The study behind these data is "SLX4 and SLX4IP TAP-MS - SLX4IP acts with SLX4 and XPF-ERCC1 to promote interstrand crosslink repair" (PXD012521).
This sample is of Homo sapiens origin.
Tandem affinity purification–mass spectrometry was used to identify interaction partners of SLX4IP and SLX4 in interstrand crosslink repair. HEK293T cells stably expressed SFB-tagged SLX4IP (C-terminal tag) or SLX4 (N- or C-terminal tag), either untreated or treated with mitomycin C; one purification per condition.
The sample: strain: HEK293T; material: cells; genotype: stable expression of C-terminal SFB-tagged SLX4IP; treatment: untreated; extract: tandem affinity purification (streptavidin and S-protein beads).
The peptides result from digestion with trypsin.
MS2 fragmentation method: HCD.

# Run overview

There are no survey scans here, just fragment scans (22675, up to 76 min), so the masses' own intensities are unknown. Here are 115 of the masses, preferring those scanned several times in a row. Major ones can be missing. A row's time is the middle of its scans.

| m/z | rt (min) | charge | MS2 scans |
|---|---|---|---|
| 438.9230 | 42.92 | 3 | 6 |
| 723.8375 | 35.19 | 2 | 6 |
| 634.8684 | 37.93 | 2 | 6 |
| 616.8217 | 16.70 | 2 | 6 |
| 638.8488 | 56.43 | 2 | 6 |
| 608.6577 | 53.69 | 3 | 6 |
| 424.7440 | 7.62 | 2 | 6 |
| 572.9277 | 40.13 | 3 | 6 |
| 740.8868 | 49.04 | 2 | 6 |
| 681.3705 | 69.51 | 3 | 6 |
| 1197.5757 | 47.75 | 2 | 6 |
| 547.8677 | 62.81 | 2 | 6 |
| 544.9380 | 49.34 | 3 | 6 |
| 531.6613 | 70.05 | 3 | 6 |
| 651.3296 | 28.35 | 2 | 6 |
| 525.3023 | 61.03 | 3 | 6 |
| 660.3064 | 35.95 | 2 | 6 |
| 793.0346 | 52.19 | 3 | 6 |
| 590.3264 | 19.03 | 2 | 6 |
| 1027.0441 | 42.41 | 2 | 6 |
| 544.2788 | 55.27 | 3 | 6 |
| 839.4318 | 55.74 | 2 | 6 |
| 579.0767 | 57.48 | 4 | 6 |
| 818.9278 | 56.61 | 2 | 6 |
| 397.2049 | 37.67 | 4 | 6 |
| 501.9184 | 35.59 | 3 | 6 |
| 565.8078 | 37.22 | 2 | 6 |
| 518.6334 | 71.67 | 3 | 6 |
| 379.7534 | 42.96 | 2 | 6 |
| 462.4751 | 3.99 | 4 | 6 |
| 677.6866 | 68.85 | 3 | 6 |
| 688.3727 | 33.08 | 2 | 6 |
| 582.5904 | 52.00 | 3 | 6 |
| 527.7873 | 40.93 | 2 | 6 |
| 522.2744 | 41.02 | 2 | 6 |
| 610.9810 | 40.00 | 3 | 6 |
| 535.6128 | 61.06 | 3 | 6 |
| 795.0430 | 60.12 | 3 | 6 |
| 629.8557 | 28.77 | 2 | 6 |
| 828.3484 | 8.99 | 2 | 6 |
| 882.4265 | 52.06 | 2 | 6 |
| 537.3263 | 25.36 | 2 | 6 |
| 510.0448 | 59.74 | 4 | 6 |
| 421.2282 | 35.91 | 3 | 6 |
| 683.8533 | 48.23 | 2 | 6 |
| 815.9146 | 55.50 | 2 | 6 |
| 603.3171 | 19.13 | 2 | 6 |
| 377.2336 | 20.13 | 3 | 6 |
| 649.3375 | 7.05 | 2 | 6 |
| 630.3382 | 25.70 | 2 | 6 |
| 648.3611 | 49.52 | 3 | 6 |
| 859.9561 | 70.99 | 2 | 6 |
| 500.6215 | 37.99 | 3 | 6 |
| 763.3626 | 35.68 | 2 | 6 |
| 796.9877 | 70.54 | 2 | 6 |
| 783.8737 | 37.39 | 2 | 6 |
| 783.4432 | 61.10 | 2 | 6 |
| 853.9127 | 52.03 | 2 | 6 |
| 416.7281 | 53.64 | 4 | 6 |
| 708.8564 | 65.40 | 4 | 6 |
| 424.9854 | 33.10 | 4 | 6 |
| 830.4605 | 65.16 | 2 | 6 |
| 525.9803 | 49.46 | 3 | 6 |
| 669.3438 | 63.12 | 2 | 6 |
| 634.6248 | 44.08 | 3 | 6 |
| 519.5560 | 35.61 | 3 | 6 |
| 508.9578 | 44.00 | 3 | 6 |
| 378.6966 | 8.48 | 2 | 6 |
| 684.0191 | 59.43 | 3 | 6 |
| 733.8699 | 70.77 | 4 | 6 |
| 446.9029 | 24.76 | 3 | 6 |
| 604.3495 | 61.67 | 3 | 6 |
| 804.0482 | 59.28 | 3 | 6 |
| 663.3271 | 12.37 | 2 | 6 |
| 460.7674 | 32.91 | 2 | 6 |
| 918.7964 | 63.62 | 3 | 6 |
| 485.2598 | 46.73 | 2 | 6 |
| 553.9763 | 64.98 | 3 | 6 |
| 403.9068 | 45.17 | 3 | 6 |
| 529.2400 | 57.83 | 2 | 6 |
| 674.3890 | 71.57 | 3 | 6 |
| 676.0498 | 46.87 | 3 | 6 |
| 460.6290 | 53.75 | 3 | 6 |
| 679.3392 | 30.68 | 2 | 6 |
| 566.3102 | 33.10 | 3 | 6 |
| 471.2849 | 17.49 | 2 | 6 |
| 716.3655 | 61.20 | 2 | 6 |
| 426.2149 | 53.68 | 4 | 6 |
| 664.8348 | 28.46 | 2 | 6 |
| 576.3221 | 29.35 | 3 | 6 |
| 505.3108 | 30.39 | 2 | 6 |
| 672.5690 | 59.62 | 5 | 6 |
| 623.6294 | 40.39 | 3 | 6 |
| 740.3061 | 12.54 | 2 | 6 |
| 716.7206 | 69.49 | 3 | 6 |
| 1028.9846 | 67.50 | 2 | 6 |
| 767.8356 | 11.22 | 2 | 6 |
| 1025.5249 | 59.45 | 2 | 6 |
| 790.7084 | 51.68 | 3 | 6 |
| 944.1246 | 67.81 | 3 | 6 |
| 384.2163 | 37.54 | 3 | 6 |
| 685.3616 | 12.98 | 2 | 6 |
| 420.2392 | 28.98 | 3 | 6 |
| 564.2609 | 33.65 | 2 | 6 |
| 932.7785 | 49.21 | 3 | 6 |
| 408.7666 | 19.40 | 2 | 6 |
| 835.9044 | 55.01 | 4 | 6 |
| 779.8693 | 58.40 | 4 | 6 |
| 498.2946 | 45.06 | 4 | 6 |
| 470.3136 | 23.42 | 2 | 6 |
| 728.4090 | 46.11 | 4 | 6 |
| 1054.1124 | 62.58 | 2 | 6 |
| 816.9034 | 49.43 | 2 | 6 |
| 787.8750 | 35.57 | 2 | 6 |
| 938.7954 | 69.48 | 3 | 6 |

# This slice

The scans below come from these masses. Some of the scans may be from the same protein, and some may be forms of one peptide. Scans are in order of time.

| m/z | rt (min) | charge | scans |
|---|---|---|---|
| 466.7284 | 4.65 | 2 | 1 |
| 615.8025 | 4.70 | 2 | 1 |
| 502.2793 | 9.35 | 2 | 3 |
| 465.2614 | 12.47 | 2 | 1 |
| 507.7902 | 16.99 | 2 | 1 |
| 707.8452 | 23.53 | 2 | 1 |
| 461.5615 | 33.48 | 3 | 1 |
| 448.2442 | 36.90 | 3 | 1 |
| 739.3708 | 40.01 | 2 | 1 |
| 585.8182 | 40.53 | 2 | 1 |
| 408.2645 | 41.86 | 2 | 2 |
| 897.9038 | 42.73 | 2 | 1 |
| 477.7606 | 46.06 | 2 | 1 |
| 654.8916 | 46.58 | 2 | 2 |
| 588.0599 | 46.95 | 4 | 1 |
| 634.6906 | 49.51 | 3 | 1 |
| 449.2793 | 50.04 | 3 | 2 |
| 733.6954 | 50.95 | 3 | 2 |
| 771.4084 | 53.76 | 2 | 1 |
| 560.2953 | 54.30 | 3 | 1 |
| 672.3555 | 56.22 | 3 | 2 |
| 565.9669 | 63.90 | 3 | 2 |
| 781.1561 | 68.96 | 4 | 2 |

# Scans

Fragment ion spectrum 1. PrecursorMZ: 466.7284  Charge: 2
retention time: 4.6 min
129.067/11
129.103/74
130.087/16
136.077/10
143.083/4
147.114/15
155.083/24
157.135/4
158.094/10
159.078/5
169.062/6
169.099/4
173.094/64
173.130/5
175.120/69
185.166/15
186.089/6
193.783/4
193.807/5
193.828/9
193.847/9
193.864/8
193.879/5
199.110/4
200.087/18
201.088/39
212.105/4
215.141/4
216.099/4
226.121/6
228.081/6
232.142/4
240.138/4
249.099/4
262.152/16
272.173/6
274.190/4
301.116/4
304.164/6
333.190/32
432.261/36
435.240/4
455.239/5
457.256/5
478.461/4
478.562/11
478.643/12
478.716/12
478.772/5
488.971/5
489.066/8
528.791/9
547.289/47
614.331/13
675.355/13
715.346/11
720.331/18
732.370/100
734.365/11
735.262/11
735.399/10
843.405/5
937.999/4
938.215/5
Explained peaks: 158.094 is y1-NH3; 159.078 is internal AS; 173.094 is a2; 175.120 is y1; 186.089 is internal GQ; 201.088 is b2; 262.152 is y2; 301.116 is internal GQD; 333.190 is y3; 432.261 is y4; 547.289 is y5; 675.355 is y6; 715.346 is y7-NH3; 732.370 is y7; 843.405 is y8-H2O
Peptide: AEGQDVASR, 99%

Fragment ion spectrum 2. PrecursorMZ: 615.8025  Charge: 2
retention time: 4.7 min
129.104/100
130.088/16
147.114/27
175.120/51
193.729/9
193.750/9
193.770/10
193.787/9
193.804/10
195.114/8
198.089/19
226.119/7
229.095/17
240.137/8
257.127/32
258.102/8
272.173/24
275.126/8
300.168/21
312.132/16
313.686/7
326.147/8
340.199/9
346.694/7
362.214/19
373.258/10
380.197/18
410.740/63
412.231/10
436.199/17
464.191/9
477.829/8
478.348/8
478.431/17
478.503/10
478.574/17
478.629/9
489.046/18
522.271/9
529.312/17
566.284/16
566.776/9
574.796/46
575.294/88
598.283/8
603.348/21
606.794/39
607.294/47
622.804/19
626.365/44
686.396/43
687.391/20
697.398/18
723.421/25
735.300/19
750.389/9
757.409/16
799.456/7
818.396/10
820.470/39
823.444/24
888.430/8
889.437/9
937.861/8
Explained peaks: 175.120 is y1; 198.089 is b2-H2O; 326.147 is b3-H2O; 373.258 is y3; 464.191 is b4-NH3; 603.348 is y5; 606.794 is p-H2O 2+; 607.294 is p-NH3 2+; 750.389 is y6; 823.444 is y7-CH4SO
Peptide: QSQHM[Oxidation]TEVVR, 90%

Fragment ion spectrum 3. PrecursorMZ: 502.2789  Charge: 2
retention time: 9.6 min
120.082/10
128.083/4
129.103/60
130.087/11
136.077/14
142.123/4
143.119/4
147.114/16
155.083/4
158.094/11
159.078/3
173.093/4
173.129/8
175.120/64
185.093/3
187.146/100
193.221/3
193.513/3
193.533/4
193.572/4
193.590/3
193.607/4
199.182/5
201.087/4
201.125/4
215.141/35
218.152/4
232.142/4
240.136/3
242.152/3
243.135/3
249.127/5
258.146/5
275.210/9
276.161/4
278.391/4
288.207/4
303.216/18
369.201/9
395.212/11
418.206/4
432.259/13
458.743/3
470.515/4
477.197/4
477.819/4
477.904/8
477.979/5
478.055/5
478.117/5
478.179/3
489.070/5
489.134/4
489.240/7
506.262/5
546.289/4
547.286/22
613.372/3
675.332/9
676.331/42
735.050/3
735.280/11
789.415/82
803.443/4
Explained peaks: 158.094 is y1-NH3; 175.120 is y1; 187.146 is a2; 215.141 is b2; 240.136 is internal EK-H2O; 243.135 is internal LE; 258.146 is internal EK; 303.216 is y2; 395.212 is y6 2+; 432.259 is y3; 547.286 is y4; 676.331 is y5; 789.415 is y6
Peptide: TILEDEKR, 99%

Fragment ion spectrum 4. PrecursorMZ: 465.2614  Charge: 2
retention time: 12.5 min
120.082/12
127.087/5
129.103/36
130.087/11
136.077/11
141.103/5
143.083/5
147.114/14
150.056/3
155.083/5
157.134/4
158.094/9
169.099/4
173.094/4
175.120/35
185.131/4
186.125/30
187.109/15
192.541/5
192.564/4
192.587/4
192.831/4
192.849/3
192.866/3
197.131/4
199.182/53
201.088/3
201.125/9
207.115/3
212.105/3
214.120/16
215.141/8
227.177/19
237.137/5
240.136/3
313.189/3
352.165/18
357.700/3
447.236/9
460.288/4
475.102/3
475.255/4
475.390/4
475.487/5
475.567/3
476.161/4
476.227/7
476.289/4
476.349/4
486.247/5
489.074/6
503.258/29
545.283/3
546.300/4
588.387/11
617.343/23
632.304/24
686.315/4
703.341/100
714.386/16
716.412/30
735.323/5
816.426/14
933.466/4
Explained peaks: 157.134 is internal LA-CO; 158.094 is y1-NH3; 173.094 is internal AE-CO; 175.120 is y1; 185.131 is internal LA; 199.182 is a2; 201.088 is internal AE; 227.177 is b2; 503.258 is y4; 632.304 is y5; 686.315 is y6-NH3; 703.341 is y6; 816.426 is y7
Peptide: LLAEAQER, 99%

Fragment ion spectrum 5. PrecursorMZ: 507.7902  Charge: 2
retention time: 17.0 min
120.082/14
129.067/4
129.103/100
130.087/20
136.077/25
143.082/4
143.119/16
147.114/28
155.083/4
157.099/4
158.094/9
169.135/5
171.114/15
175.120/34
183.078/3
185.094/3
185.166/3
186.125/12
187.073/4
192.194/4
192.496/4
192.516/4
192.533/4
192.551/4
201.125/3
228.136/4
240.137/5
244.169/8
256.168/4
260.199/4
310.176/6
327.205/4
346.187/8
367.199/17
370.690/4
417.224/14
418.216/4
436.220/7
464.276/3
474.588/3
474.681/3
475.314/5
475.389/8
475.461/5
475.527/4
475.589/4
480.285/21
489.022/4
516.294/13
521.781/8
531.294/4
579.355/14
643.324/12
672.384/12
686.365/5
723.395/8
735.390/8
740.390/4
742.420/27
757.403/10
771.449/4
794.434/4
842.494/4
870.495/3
Explained peaks: 129.103 is y1-H2O; 130.087 is y1-NH3; 136.077 is imm. Y; 147.114 is y1; 310.176 is y2; 367.199 is y3; 418.216 is b4-H2O; 436.220 is b4; 464.276 is y8 2+; 480.285 is y4; 579.355 is y5; 742.420 is y6
Peptide: SGKYVLGYK, 99%

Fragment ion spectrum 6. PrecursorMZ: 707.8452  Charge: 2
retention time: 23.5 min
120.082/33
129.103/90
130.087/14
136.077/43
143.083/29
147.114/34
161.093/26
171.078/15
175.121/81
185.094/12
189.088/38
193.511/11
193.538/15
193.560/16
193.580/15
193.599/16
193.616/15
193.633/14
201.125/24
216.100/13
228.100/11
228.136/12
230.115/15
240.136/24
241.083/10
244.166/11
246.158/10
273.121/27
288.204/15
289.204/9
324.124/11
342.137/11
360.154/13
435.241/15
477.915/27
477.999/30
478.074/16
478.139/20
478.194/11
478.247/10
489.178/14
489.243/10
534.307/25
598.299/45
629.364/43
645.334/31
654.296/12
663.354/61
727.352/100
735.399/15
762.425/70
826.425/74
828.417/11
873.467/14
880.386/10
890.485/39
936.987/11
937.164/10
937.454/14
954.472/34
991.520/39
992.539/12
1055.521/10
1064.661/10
Explained peaks: 136.077 is imm. Y; 161.093 is a2; 171.078 is b2-H2O; 175.121 is y1; 189.088 is b2; 228.100 is b3-H2O; 273.121 is internal TGN; 288.204 is y2; 342.137 is b4-H2O; 360.154 is b4; 435.241 is y3; 534.307 is y4-CH4SO; 598.299 is y4; 663.354 is y5-CH4SO; 727.352 is y5; 762.425 is y6-CH4SO; 826.425 is y6; 890.485 is y7-CH4SO; 937.454 is y7-NH3; 954.472 is y7; 1055.521 is y8
Peptide: STGNTQVEYM[Oxidation]IR, 99%

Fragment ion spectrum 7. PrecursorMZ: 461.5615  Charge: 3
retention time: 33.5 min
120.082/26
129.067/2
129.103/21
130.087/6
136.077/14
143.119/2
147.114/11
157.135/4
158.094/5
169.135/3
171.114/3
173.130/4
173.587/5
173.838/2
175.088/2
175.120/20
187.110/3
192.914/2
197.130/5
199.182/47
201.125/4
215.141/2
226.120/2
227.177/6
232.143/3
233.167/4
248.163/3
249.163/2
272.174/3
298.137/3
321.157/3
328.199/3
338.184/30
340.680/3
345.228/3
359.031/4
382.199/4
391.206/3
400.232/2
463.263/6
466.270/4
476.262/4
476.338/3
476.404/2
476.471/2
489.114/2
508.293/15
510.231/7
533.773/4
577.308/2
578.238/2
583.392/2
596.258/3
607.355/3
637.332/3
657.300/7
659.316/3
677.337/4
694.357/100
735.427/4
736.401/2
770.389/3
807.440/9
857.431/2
Explained peaks: 120.082 is imm. F; 136.077 is imm. Y; 158.094 is y1-NH3; 175.120 is y1; 298.137 is b5-H2O 2+; 321.157 is y2-NH3; 338.184 is y2; 510.231 is y4; 596.258 is b5-NH3; 657.300 is y5; 770.389 is y6; 857.431 is y7
Peptide: QLM[Oxidation]HSLFGDYR, 99%
Likely interfering peptide: LIGEYGLR/2 at m/z 460.77, with 227.177 is b2; 345.228 is y3; 508.293 is y4; 637.332 is y5; 694.357 is y6; 807.440 is y7

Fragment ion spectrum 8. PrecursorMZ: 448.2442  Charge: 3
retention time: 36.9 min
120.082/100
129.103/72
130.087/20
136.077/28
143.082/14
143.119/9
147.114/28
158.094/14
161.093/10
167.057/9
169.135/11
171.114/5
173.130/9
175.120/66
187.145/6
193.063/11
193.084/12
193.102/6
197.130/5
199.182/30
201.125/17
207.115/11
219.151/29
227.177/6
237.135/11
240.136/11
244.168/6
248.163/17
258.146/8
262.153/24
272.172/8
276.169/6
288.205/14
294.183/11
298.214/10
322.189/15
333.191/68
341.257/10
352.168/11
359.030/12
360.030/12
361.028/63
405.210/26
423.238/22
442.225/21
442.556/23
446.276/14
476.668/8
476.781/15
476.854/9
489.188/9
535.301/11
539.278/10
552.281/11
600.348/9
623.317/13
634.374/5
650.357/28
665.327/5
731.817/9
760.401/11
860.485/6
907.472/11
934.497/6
Explained peaks: 120.082 is imm. F; 129.103 is y1-H2O; 130.087 is y1-NH3; 147.114 is y1; 161.093 is a2; 248.163 is y2; 442.556 is p-NH3 3+; 539.278 is b9-H2O 2+; 860.485 is y7
Peptide: TSFFLVREDTK, 90%

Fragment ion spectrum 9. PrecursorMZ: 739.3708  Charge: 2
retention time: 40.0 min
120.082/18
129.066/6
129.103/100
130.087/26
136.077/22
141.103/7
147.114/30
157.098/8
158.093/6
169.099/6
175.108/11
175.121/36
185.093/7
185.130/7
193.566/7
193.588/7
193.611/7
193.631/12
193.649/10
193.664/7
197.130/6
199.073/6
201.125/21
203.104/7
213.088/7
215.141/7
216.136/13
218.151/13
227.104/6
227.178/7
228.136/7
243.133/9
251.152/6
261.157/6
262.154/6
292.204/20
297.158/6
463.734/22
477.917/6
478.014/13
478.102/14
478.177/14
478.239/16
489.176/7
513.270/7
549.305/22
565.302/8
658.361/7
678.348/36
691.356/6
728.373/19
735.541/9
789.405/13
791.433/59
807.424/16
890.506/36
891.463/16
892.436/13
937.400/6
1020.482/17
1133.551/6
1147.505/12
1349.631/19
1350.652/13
Explained peaks: 129.103 is y1-H2O; 130.087 is y1-NH3; 136.077 is imm. Y; 147.114 is y1; 201.125 is y2-NH3; 216.136 is b2; 218.151 is y2; 565.302 is y5; 728.373 is y6; 1020.482 is y8; 1133.551 is y9; 1147.505 is b9; 1349.631 is y11
Peptide: KSEIEYYAM[Dioxidation]LAK, 90%

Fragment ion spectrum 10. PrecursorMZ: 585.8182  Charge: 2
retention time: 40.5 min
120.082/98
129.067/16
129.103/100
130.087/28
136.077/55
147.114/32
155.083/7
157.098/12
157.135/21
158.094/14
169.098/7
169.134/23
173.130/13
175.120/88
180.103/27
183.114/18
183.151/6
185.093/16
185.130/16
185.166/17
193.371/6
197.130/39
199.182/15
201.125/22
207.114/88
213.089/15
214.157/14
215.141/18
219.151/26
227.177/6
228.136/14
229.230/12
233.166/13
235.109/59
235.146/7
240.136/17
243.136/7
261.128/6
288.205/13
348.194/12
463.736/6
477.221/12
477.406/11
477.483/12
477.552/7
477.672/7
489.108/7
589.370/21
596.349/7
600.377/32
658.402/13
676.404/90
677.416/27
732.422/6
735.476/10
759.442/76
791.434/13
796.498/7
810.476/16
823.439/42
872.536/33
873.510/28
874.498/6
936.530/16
Explained peaks: 120.082 is imm. F; 158.094 is y1-NH3; 175.120 is y1; 207.114 is a2; 235.109 is b2; 288.205 is y2; 348.194 is b3; 477.221 is b4-H2O; 589.370 is y5; 676.404 is y6; 759.442 is y7-CH4SO; 823.439 is y7; 936.530 is y8
Peptide: SFIM[Oxidation]SSTLIR, 99%

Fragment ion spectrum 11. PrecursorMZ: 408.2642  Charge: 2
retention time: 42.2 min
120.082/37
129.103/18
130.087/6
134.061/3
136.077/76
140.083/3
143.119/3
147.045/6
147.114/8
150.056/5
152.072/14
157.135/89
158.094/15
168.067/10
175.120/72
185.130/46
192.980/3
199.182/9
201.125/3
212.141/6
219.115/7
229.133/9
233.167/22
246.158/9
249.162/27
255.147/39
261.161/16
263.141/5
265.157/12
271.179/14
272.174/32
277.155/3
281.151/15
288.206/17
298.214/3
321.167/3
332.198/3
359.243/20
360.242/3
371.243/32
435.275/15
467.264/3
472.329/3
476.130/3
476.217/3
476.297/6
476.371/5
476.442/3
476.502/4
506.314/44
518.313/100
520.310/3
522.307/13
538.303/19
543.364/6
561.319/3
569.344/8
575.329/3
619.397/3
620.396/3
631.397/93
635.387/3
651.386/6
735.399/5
Explained peaks: 120.082 is imm. F; 157.135 is a2; 158.094 is y1-NH3; 175.120 is y1; 185.130 is b2; 233.167 is internal LF-CO; 255.147 is y2-NH3; 261.161 is internal LF; 272.174 is y2; 298.214 is b3; 371.243 is y3; 518.313 is y4; 631.397 is y5
Peptide: ALLFVPR, 65%

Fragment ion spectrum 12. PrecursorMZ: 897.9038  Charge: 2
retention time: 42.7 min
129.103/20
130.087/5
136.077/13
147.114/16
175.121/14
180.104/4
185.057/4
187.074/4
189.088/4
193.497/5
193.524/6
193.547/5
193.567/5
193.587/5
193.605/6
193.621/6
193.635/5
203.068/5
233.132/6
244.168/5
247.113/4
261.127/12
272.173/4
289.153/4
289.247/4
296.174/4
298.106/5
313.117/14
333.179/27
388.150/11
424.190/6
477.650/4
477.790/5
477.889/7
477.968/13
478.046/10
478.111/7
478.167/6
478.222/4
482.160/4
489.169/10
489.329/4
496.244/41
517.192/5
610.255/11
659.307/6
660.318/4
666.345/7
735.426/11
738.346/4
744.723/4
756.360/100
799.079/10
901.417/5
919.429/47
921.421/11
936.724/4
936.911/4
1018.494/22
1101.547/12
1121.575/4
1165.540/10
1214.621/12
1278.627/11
Explained peaks: 129.103 is y1-H2O; 130.087 is y1-NH3; 136.077 is imm. Y; 147.114 is y1; 185.057 is b2-H2O; 187.074 is internal GE; 203.068 is b2; 233.132 is internal LM[Oxidation]-CO; 247.113 is internal M[Oxidation]V; 261.127 is internal LM[Oxidation]; 313.117 is b3-H2O; 333.179 is y3; 388.150 is b4; 424.190 is internal YPY; 496.244 is y4; 517.192 is b5; 610.255 is internal PYYGE; 659.307 is y5; 738.346 is y6-H2O; 756.360 is y6; 901.417 is y7-H2O; 919.429 is y7; 1018.494 is y8; 1165.540 is y9; 1214.621 is y10-CH4SO; 1278.627 is y10
Peptide: DSQGELM[Oxidation]VYPYYGEK, 99%

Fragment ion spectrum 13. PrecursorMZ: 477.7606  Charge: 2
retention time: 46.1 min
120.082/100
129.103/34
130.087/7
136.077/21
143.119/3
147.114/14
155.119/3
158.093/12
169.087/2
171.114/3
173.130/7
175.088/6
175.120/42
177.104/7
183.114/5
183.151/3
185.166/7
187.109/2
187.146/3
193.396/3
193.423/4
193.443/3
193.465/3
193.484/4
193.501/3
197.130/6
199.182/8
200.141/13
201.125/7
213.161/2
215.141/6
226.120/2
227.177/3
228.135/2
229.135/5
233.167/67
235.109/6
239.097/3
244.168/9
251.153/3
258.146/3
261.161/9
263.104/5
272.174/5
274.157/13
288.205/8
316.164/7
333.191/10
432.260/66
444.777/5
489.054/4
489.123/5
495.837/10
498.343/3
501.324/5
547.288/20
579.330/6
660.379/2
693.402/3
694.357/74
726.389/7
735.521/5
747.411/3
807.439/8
Explained peaks: 120.082 is imm. F; 158.093 is y1-NH3; 175.120 is y1; 233.167 is a2; 235.109 is internal FD-CO; 258.146 is internal VGT; 261.161 is b2; 263.104 is internal FD; 316.164 is y3-NH3; 333.191 is y3; 432.260 is y4; 547.288 is y5; 694.357 is y6; 807.439 is y7
Peptide: FIFDVGTR, 99%

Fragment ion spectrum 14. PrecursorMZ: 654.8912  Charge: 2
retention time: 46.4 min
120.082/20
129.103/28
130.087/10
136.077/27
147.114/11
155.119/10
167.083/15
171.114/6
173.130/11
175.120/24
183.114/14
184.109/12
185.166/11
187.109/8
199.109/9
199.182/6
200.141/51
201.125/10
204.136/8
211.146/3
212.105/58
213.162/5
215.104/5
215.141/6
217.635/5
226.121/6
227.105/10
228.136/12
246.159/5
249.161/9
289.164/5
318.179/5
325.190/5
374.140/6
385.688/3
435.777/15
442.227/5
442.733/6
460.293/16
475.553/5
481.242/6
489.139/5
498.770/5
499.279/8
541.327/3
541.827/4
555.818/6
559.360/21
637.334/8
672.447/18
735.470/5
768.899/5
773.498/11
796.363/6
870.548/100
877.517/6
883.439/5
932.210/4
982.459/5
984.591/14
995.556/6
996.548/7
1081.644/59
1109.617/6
Explained peaks: 171.114 is internal PT-CO; 173.130 is internal VT-CO; 175.120 is y1; 183.114 is internal VT-H2O; 184.109 is internal PN-CO; 185.166 is internal LV-CO; 199.109 is internal PT; 200.141 is a2; 201.125 is internal VT; 211.146 is internal LP; 212.105 is internal PN; 213.162 is internal LV; 215.141 is internal TL; 228.136 is b2; 246.159 is y2; 325.190 is b3; 435.777 is y8 2+; 460.293 is y4; 541.327 is y10 2+; 541.827 is y10 2+ M+1; 559.360 is y5; 637.334 is b6; 672.447 is y6; 773.498 is y7; 870.548 is y8; 984.591 is y9; 1081.644 is y10
Peptide: NLPNPTLVTIAR, 99%

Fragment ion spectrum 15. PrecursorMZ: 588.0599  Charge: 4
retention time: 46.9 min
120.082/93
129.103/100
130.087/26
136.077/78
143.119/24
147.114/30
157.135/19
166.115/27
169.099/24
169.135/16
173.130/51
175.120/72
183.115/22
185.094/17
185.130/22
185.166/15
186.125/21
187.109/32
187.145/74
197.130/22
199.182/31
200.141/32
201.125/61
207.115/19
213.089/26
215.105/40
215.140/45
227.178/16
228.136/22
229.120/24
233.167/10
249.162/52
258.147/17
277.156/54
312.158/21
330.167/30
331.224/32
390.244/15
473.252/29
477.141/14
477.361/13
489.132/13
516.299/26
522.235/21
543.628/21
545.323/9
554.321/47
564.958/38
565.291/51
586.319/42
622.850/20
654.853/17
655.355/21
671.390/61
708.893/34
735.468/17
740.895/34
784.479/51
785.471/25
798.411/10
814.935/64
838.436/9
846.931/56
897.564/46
Explained peaks: 166.115 is y2 2+; 175.120 is y1; 187.109 is a2; 215.105 is b2; 331.224 is y2; 554.321 is y10-CH4SO 2+; 564.958 is y15 3+; 565.291 is y15 3+ M+1; 586.319 is y10 2+; 622.850 is y11-CH4SO 2+; 654.853 is y11 2+; 655.355 is y11 2+ M+1; 708.893 is y13-CH4SO 2+; 740.895 is y13 2+; 798.411 is y14 2+; 814.935 is y15-CH4SO 2+; 846.931 is y15 2+
Peptide: VDLTLDPDTAHPALM[Oxidation]LSPDRR, 90%

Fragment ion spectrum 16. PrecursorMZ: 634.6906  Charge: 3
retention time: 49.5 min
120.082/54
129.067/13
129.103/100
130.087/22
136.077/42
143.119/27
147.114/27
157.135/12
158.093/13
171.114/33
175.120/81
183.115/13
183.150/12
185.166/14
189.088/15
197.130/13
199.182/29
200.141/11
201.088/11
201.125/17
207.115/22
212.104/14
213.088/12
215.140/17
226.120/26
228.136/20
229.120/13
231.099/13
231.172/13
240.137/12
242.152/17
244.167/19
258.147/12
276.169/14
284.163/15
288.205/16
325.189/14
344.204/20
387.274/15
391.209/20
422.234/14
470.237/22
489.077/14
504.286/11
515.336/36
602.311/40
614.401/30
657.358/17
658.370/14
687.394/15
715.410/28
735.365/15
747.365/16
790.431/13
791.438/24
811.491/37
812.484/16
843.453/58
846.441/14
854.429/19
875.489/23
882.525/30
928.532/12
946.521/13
Explained peaks: 120.082 is imm. F; 158.093 is y1-NH3; 175.120 is y1; 207.115 is a2; 288.205 is y2; 325.189 is internal PNL; 387.274 is y3; 391.209 is b3; 422.234 is b7 2+; 515.336 is y4; 602.311 is b5; 614.401 is y5; 843.453 is b7; 875.489 is y7; 882.525 is y8-CH4SO; 946.521 is y8
Peptide: SFRPNLQLANM[Oxidation]VQVIR, 99%

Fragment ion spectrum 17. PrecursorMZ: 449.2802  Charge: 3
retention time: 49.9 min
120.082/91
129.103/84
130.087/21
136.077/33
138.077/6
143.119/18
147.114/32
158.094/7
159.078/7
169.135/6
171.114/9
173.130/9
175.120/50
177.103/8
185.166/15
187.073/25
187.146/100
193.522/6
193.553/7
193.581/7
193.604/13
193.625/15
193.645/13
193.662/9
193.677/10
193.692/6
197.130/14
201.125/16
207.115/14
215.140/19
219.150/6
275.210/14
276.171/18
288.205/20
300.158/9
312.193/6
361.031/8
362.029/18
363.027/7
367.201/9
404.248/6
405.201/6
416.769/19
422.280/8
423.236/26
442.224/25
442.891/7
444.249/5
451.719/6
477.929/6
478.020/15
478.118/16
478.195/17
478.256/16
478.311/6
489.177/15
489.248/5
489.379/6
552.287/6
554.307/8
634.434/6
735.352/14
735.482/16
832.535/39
Explained peaks: 120.082 is imm. F; 129.103 is y1-H2O; 130.087 is y1-NH3; 147.114 is y1; 187.146 is a2; 197.130 is b2-H2O; 215.140 is b2; 275.210 is y2; 300.158 is internal LGE; 312.193 is internal IPT; 416.769 is y7 2+; 422.280 is y3; 634.434 is y5; 735.482 is y6; 832.535 is y7
Peptide: TLGEIPTLVFKK, 99%

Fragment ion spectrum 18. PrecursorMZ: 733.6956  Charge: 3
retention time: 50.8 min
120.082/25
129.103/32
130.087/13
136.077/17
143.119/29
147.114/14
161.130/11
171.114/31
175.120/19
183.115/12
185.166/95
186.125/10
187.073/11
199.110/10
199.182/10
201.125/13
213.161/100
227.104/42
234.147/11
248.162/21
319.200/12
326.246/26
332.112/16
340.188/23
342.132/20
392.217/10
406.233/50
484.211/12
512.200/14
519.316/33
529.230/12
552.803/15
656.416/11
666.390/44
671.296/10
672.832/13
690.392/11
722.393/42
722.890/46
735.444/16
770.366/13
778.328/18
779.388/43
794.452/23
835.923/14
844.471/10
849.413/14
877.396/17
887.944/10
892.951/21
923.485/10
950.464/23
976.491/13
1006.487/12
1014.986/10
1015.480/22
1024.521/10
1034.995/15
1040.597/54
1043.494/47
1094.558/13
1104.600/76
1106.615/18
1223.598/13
Explained peaks: 129.103 is y1-H2O; 130.087 is y1-NH3; 143.119 is a2; 147.114 is y1; 171.114 is b2; 778.328 is b7; 950.464 is y15 2+; 1006.487 is y16-NH3 2+; 1014.986 is y16 2+; 1015.480 is y16 2+ M+1
Peptide: GIEM[Dioxidation]SEVRLNLDKMM[Oxidation]EQK, 20%; else GIEMSEVRLNLDKM[Oxidation]M[Dioxidation]EQK, 10%; else GIEM[Dioxidation]SEVRLNLDKM[Oxidation]MEQK, 5%
Same sequence; the site is what is uncertain.

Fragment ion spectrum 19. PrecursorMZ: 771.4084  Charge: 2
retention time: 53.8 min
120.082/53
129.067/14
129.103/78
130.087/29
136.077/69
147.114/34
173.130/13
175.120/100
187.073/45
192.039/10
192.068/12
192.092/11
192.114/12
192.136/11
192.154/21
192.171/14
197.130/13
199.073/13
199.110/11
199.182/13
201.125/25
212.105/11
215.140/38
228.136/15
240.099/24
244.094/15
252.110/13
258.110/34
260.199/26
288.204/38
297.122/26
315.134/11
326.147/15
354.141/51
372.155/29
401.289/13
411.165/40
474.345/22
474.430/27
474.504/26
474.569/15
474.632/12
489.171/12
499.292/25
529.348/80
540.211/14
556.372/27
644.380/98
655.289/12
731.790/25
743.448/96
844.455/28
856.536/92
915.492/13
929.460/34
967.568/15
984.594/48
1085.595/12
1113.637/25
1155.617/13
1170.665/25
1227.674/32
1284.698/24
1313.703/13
Explained peaks: 129.067 is internal GA; 175.120 is y1; 187.073 is b2; 240.099 is b3-H2O; 244.094 is internal DQ; 258.110 is b3; 288.204 is y2; 297.122 is b4-H2O; 315.134 is b4; 354.141 is b5-H2O; 372.155 is b5; 401.289 is y3; 411.165 is b6-H2O; 529.348 is y4; 540.211 is b7-H2O; 644.380 is y5; 743.448 is y6; 856.536 is y7; 967.568 is y8-NH3; 984.594 is y8; 1113.637 is y9; 1170.665 is y10; 1227.674 is y11; 1284.698 is y12
Peptide: EGAGGGEQLVDQLIR, 99%

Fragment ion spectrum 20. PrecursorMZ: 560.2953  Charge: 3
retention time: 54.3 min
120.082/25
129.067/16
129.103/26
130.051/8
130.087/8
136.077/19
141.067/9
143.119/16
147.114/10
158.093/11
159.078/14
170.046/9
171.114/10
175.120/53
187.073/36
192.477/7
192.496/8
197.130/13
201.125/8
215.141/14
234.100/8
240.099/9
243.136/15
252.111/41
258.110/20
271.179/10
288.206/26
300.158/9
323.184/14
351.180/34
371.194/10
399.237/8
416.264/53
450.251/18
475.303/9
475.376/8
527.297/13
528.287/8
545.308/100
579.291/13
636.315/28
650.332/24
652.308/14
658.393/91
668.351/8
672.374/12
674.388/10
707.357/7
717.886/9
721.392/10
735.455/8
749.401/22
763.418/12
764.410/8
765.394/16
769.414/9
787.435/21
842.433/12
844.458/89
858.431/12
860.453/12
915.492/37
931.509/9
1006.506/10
Explained peaks: nothing assigned
Peptide: unidentified

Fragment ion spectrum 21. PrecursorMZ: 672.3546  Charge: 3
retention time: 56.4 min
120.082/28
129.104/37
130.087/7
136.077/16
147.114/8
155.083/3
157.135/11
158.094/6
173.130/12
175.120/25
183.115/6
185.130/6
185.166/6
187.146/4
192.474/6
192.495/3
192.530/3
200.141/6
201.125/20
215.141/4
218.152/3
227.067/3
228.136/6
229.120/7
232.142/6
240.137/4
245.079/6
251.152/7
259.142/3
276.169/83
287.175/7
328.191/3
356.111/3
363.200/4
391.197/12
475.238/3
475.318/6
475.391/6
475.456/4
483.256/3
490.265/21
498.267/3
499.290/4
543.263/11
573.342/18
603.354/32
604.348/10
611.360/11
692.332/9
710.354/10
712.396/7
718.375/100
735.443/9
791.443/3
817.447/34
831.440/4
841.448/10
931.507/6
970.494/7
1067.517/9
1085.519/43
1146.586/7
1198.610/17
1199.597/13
Explained peaks: 155.083 is internal PG; 158.094 is y1-NH3; 175.120 is y1; 187.146 is internal LT-CO; 200.141 is internal NL-CO; 201.125 is internal DL-CO; 215.141 is internal LT; 227.067 is internal ED-H2O; 228.136 is internal NL; 229.120 is internal DL; 245.079 is internal ED; 259.142 is y2-NH3; 276.169 is y2; 328.191 is internal DLV; 391.197 is y3; 490.265 is y4; 498.267 is b5; 543.263 is b10 2+; 603.354 is y5; 611.360 is b6; 718.375 is y6; 817.447 is y7; 841.448 is b8; 970.494 is b9; 1067.517 is b10-H2O; 1085.519 is b10; 1198.610 is b11
Peptide: KPGTNLTEEDLVDIVDTR, 99%

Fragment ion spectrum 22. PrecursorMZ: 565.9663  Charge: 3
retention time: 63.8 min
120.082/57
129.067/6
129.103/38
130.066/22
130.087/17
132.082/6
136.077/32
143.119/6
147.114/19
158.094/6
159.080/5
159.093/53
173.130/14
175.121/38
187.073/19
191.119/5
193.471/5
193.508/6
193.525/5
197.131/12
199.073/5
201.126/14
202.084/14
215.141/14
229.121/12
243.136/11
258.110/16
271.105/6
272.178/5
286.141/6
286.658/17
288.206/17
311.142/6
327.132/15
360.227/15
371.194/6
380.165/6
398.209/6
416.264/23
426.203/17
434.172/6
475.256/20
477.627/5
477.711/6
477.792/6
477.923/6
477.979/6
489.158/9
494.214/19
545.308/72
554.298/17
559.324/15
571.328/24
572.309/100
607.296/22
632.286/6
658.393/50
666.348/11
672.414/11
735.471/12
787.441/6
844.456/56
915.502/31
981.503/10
Explained peaks: 120.082 is imm. F; 136.077 is imm. Y; 158.094 is y1-NH3; 159.093 is imm. W; 175.121 is y1; 258.110 is b2; 371.194 is b3; 787.441 is b6; 915.502 is b7
Peptide: QELRFIQYWQER, 85%

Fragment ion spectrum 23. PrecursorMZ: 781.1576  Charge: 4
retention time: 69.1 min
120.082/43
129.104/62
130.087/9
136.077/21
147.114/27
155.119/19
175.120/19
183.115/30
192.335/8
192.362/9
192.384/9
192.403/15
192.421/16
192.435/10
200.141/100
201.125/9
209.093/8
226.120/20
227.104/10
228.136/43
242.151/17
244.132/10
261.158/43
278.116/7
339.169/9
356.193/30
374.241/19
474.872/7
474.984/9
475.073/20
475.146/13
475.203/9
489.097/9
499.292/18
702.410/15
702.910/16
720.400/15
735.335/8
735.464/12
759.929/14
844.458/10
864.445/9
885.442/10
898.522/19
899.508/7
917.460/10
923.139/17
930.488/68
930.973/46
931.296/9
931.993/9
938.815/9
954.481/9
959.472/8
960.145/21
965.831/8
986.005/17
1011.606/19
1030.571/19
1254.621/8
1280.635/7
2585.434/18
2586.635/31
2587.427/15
Explained peaks: 120.082 is imm. F; 129.104 is y1-H2O; 130.087 is y1-NH3; 147.114 is y1; 200.141 is a2; 209.093 is internal PE-H2O; 226.120 is internal QP; 227.104 is internal PE; 228.136 is b2; 242.151 is internal LQ; 244.132 is y2-NH3; 261.158 is y2; 339.169 is b3-NH3; 356.193 is b3; 374.241 is y3; 702.410 is y12 2+; 702.910 is y12 2+ M+1; 759.929 is y13 2+; 930.488 is y16 2+; 954.481 is b24 3+; 986.005 is y17-NH3 2+; 1011.606 is y9-NH3
Peptide: NLQLFM[Oxidation]ENKQPEDDLFDRLNTGILNK, 90%

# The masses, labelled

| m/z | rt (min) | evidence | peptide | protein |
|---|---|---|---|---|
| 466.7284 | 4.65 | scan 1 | AEGQDVASR | FBXW8 |
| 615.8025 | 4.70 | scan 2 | QSQHM[Oxidation]TEVVR | TP53 |
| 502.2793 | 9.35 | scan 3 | TILEDEKR | LDLR |
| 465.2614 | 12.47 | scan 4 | LLAEAQER | TRIM41 |
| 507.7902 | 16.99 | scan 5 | SGKYVLGYK | RPL30 |
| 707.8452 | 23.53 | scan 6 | STGNTQVEYM[Oxidation]IR | IFT56 |
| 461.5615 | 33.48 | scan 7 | QLM[Oxidation]HSLFGDYR | C8orf33 |
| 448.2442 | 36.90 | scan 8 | TSFFLVREDTK | DDX54 |
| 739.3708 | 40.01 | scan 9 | KSEIEYYAM[Dioxidation]LAK | RPL30 |
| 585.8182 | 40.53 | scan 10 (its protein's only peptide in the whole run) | SFIM[Oxidation]SSTLIR | ZNF629 (rests on one peptide) |
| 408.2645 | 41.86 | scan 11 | ALLFVPR (uncertain) | HSP90AA1 (or a close relative), if the peptide is right |
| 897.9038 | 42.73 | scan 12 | DSQGELM[Oxidation]VYPYYGEK | NOTCH2 |
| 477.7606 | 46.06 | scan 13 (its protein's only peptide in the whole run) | FIFDVGTR | CCNK (rests on one peptide) |
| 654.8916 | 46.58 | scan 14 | NLPNPTLVTIAR | C5orf22 |
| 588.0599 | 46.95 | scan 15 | VDLTLDPDTAHPALM[Oxidation]LSPDRR | TRIM41 |
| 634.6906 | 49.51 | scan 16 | SFRPNLQLANM[Oxidation]VQVIR | TRIM41 |
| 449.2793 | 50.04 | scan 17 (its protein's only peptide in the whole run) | TLGEIPTLVFKK | KIAA0232 (rests on one peptide) |
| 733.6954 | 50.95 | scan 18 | GIEM[Dioxidation]SEVRLNLDKMM[Oxidation]EQK (only a guess) | DLD, if the peptide is right |
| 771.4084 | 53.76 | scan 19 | EGAGGGEQLVDQLIR | FBXW8 |
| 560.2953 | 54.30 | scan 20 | unknown | - |
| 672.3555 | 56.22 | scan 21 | KPGTNLTEEDLVDIVDTR | C5orf22 |
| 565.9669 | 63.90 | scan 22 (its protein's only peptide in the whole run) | QELRFIQYWQER | GOLGA8S (or a close relative) (rests on one peptide) |
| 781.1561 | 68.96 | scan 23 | NLQLFM[Oxidation]ENKQPEDDLFDRLNTGILNK | TOP1 |

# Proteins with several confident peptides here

- Scans 1 and 19: 2 peptides of F-box/WD repeat-containing protein 8 (FBXW8, Q8N3Y1). These scans cover residues 74-82 and 90-104 of its 598 residues.
- Scans 4, 15 and 16: 3 peptides of E3 ubiquitin-protein ligase TRIM41 (TRIM41, Q8WV44). These scans cover residues 194-209, 363-370 and 431-451 of its 630 residues.
- Scans 5 and 9: 2 peptides of Large ribosomal subunit protein eL30 (RPL30, P62888). These scans cover residues 24-32 and 57-68 of its 115 residues.
- Scans 14 and 21: 2 peptides of UPF0489 protein C5orf22 (C5orf22, Q49AR2). These scans cover residues 283-300 and 389-400 of its 442 residues.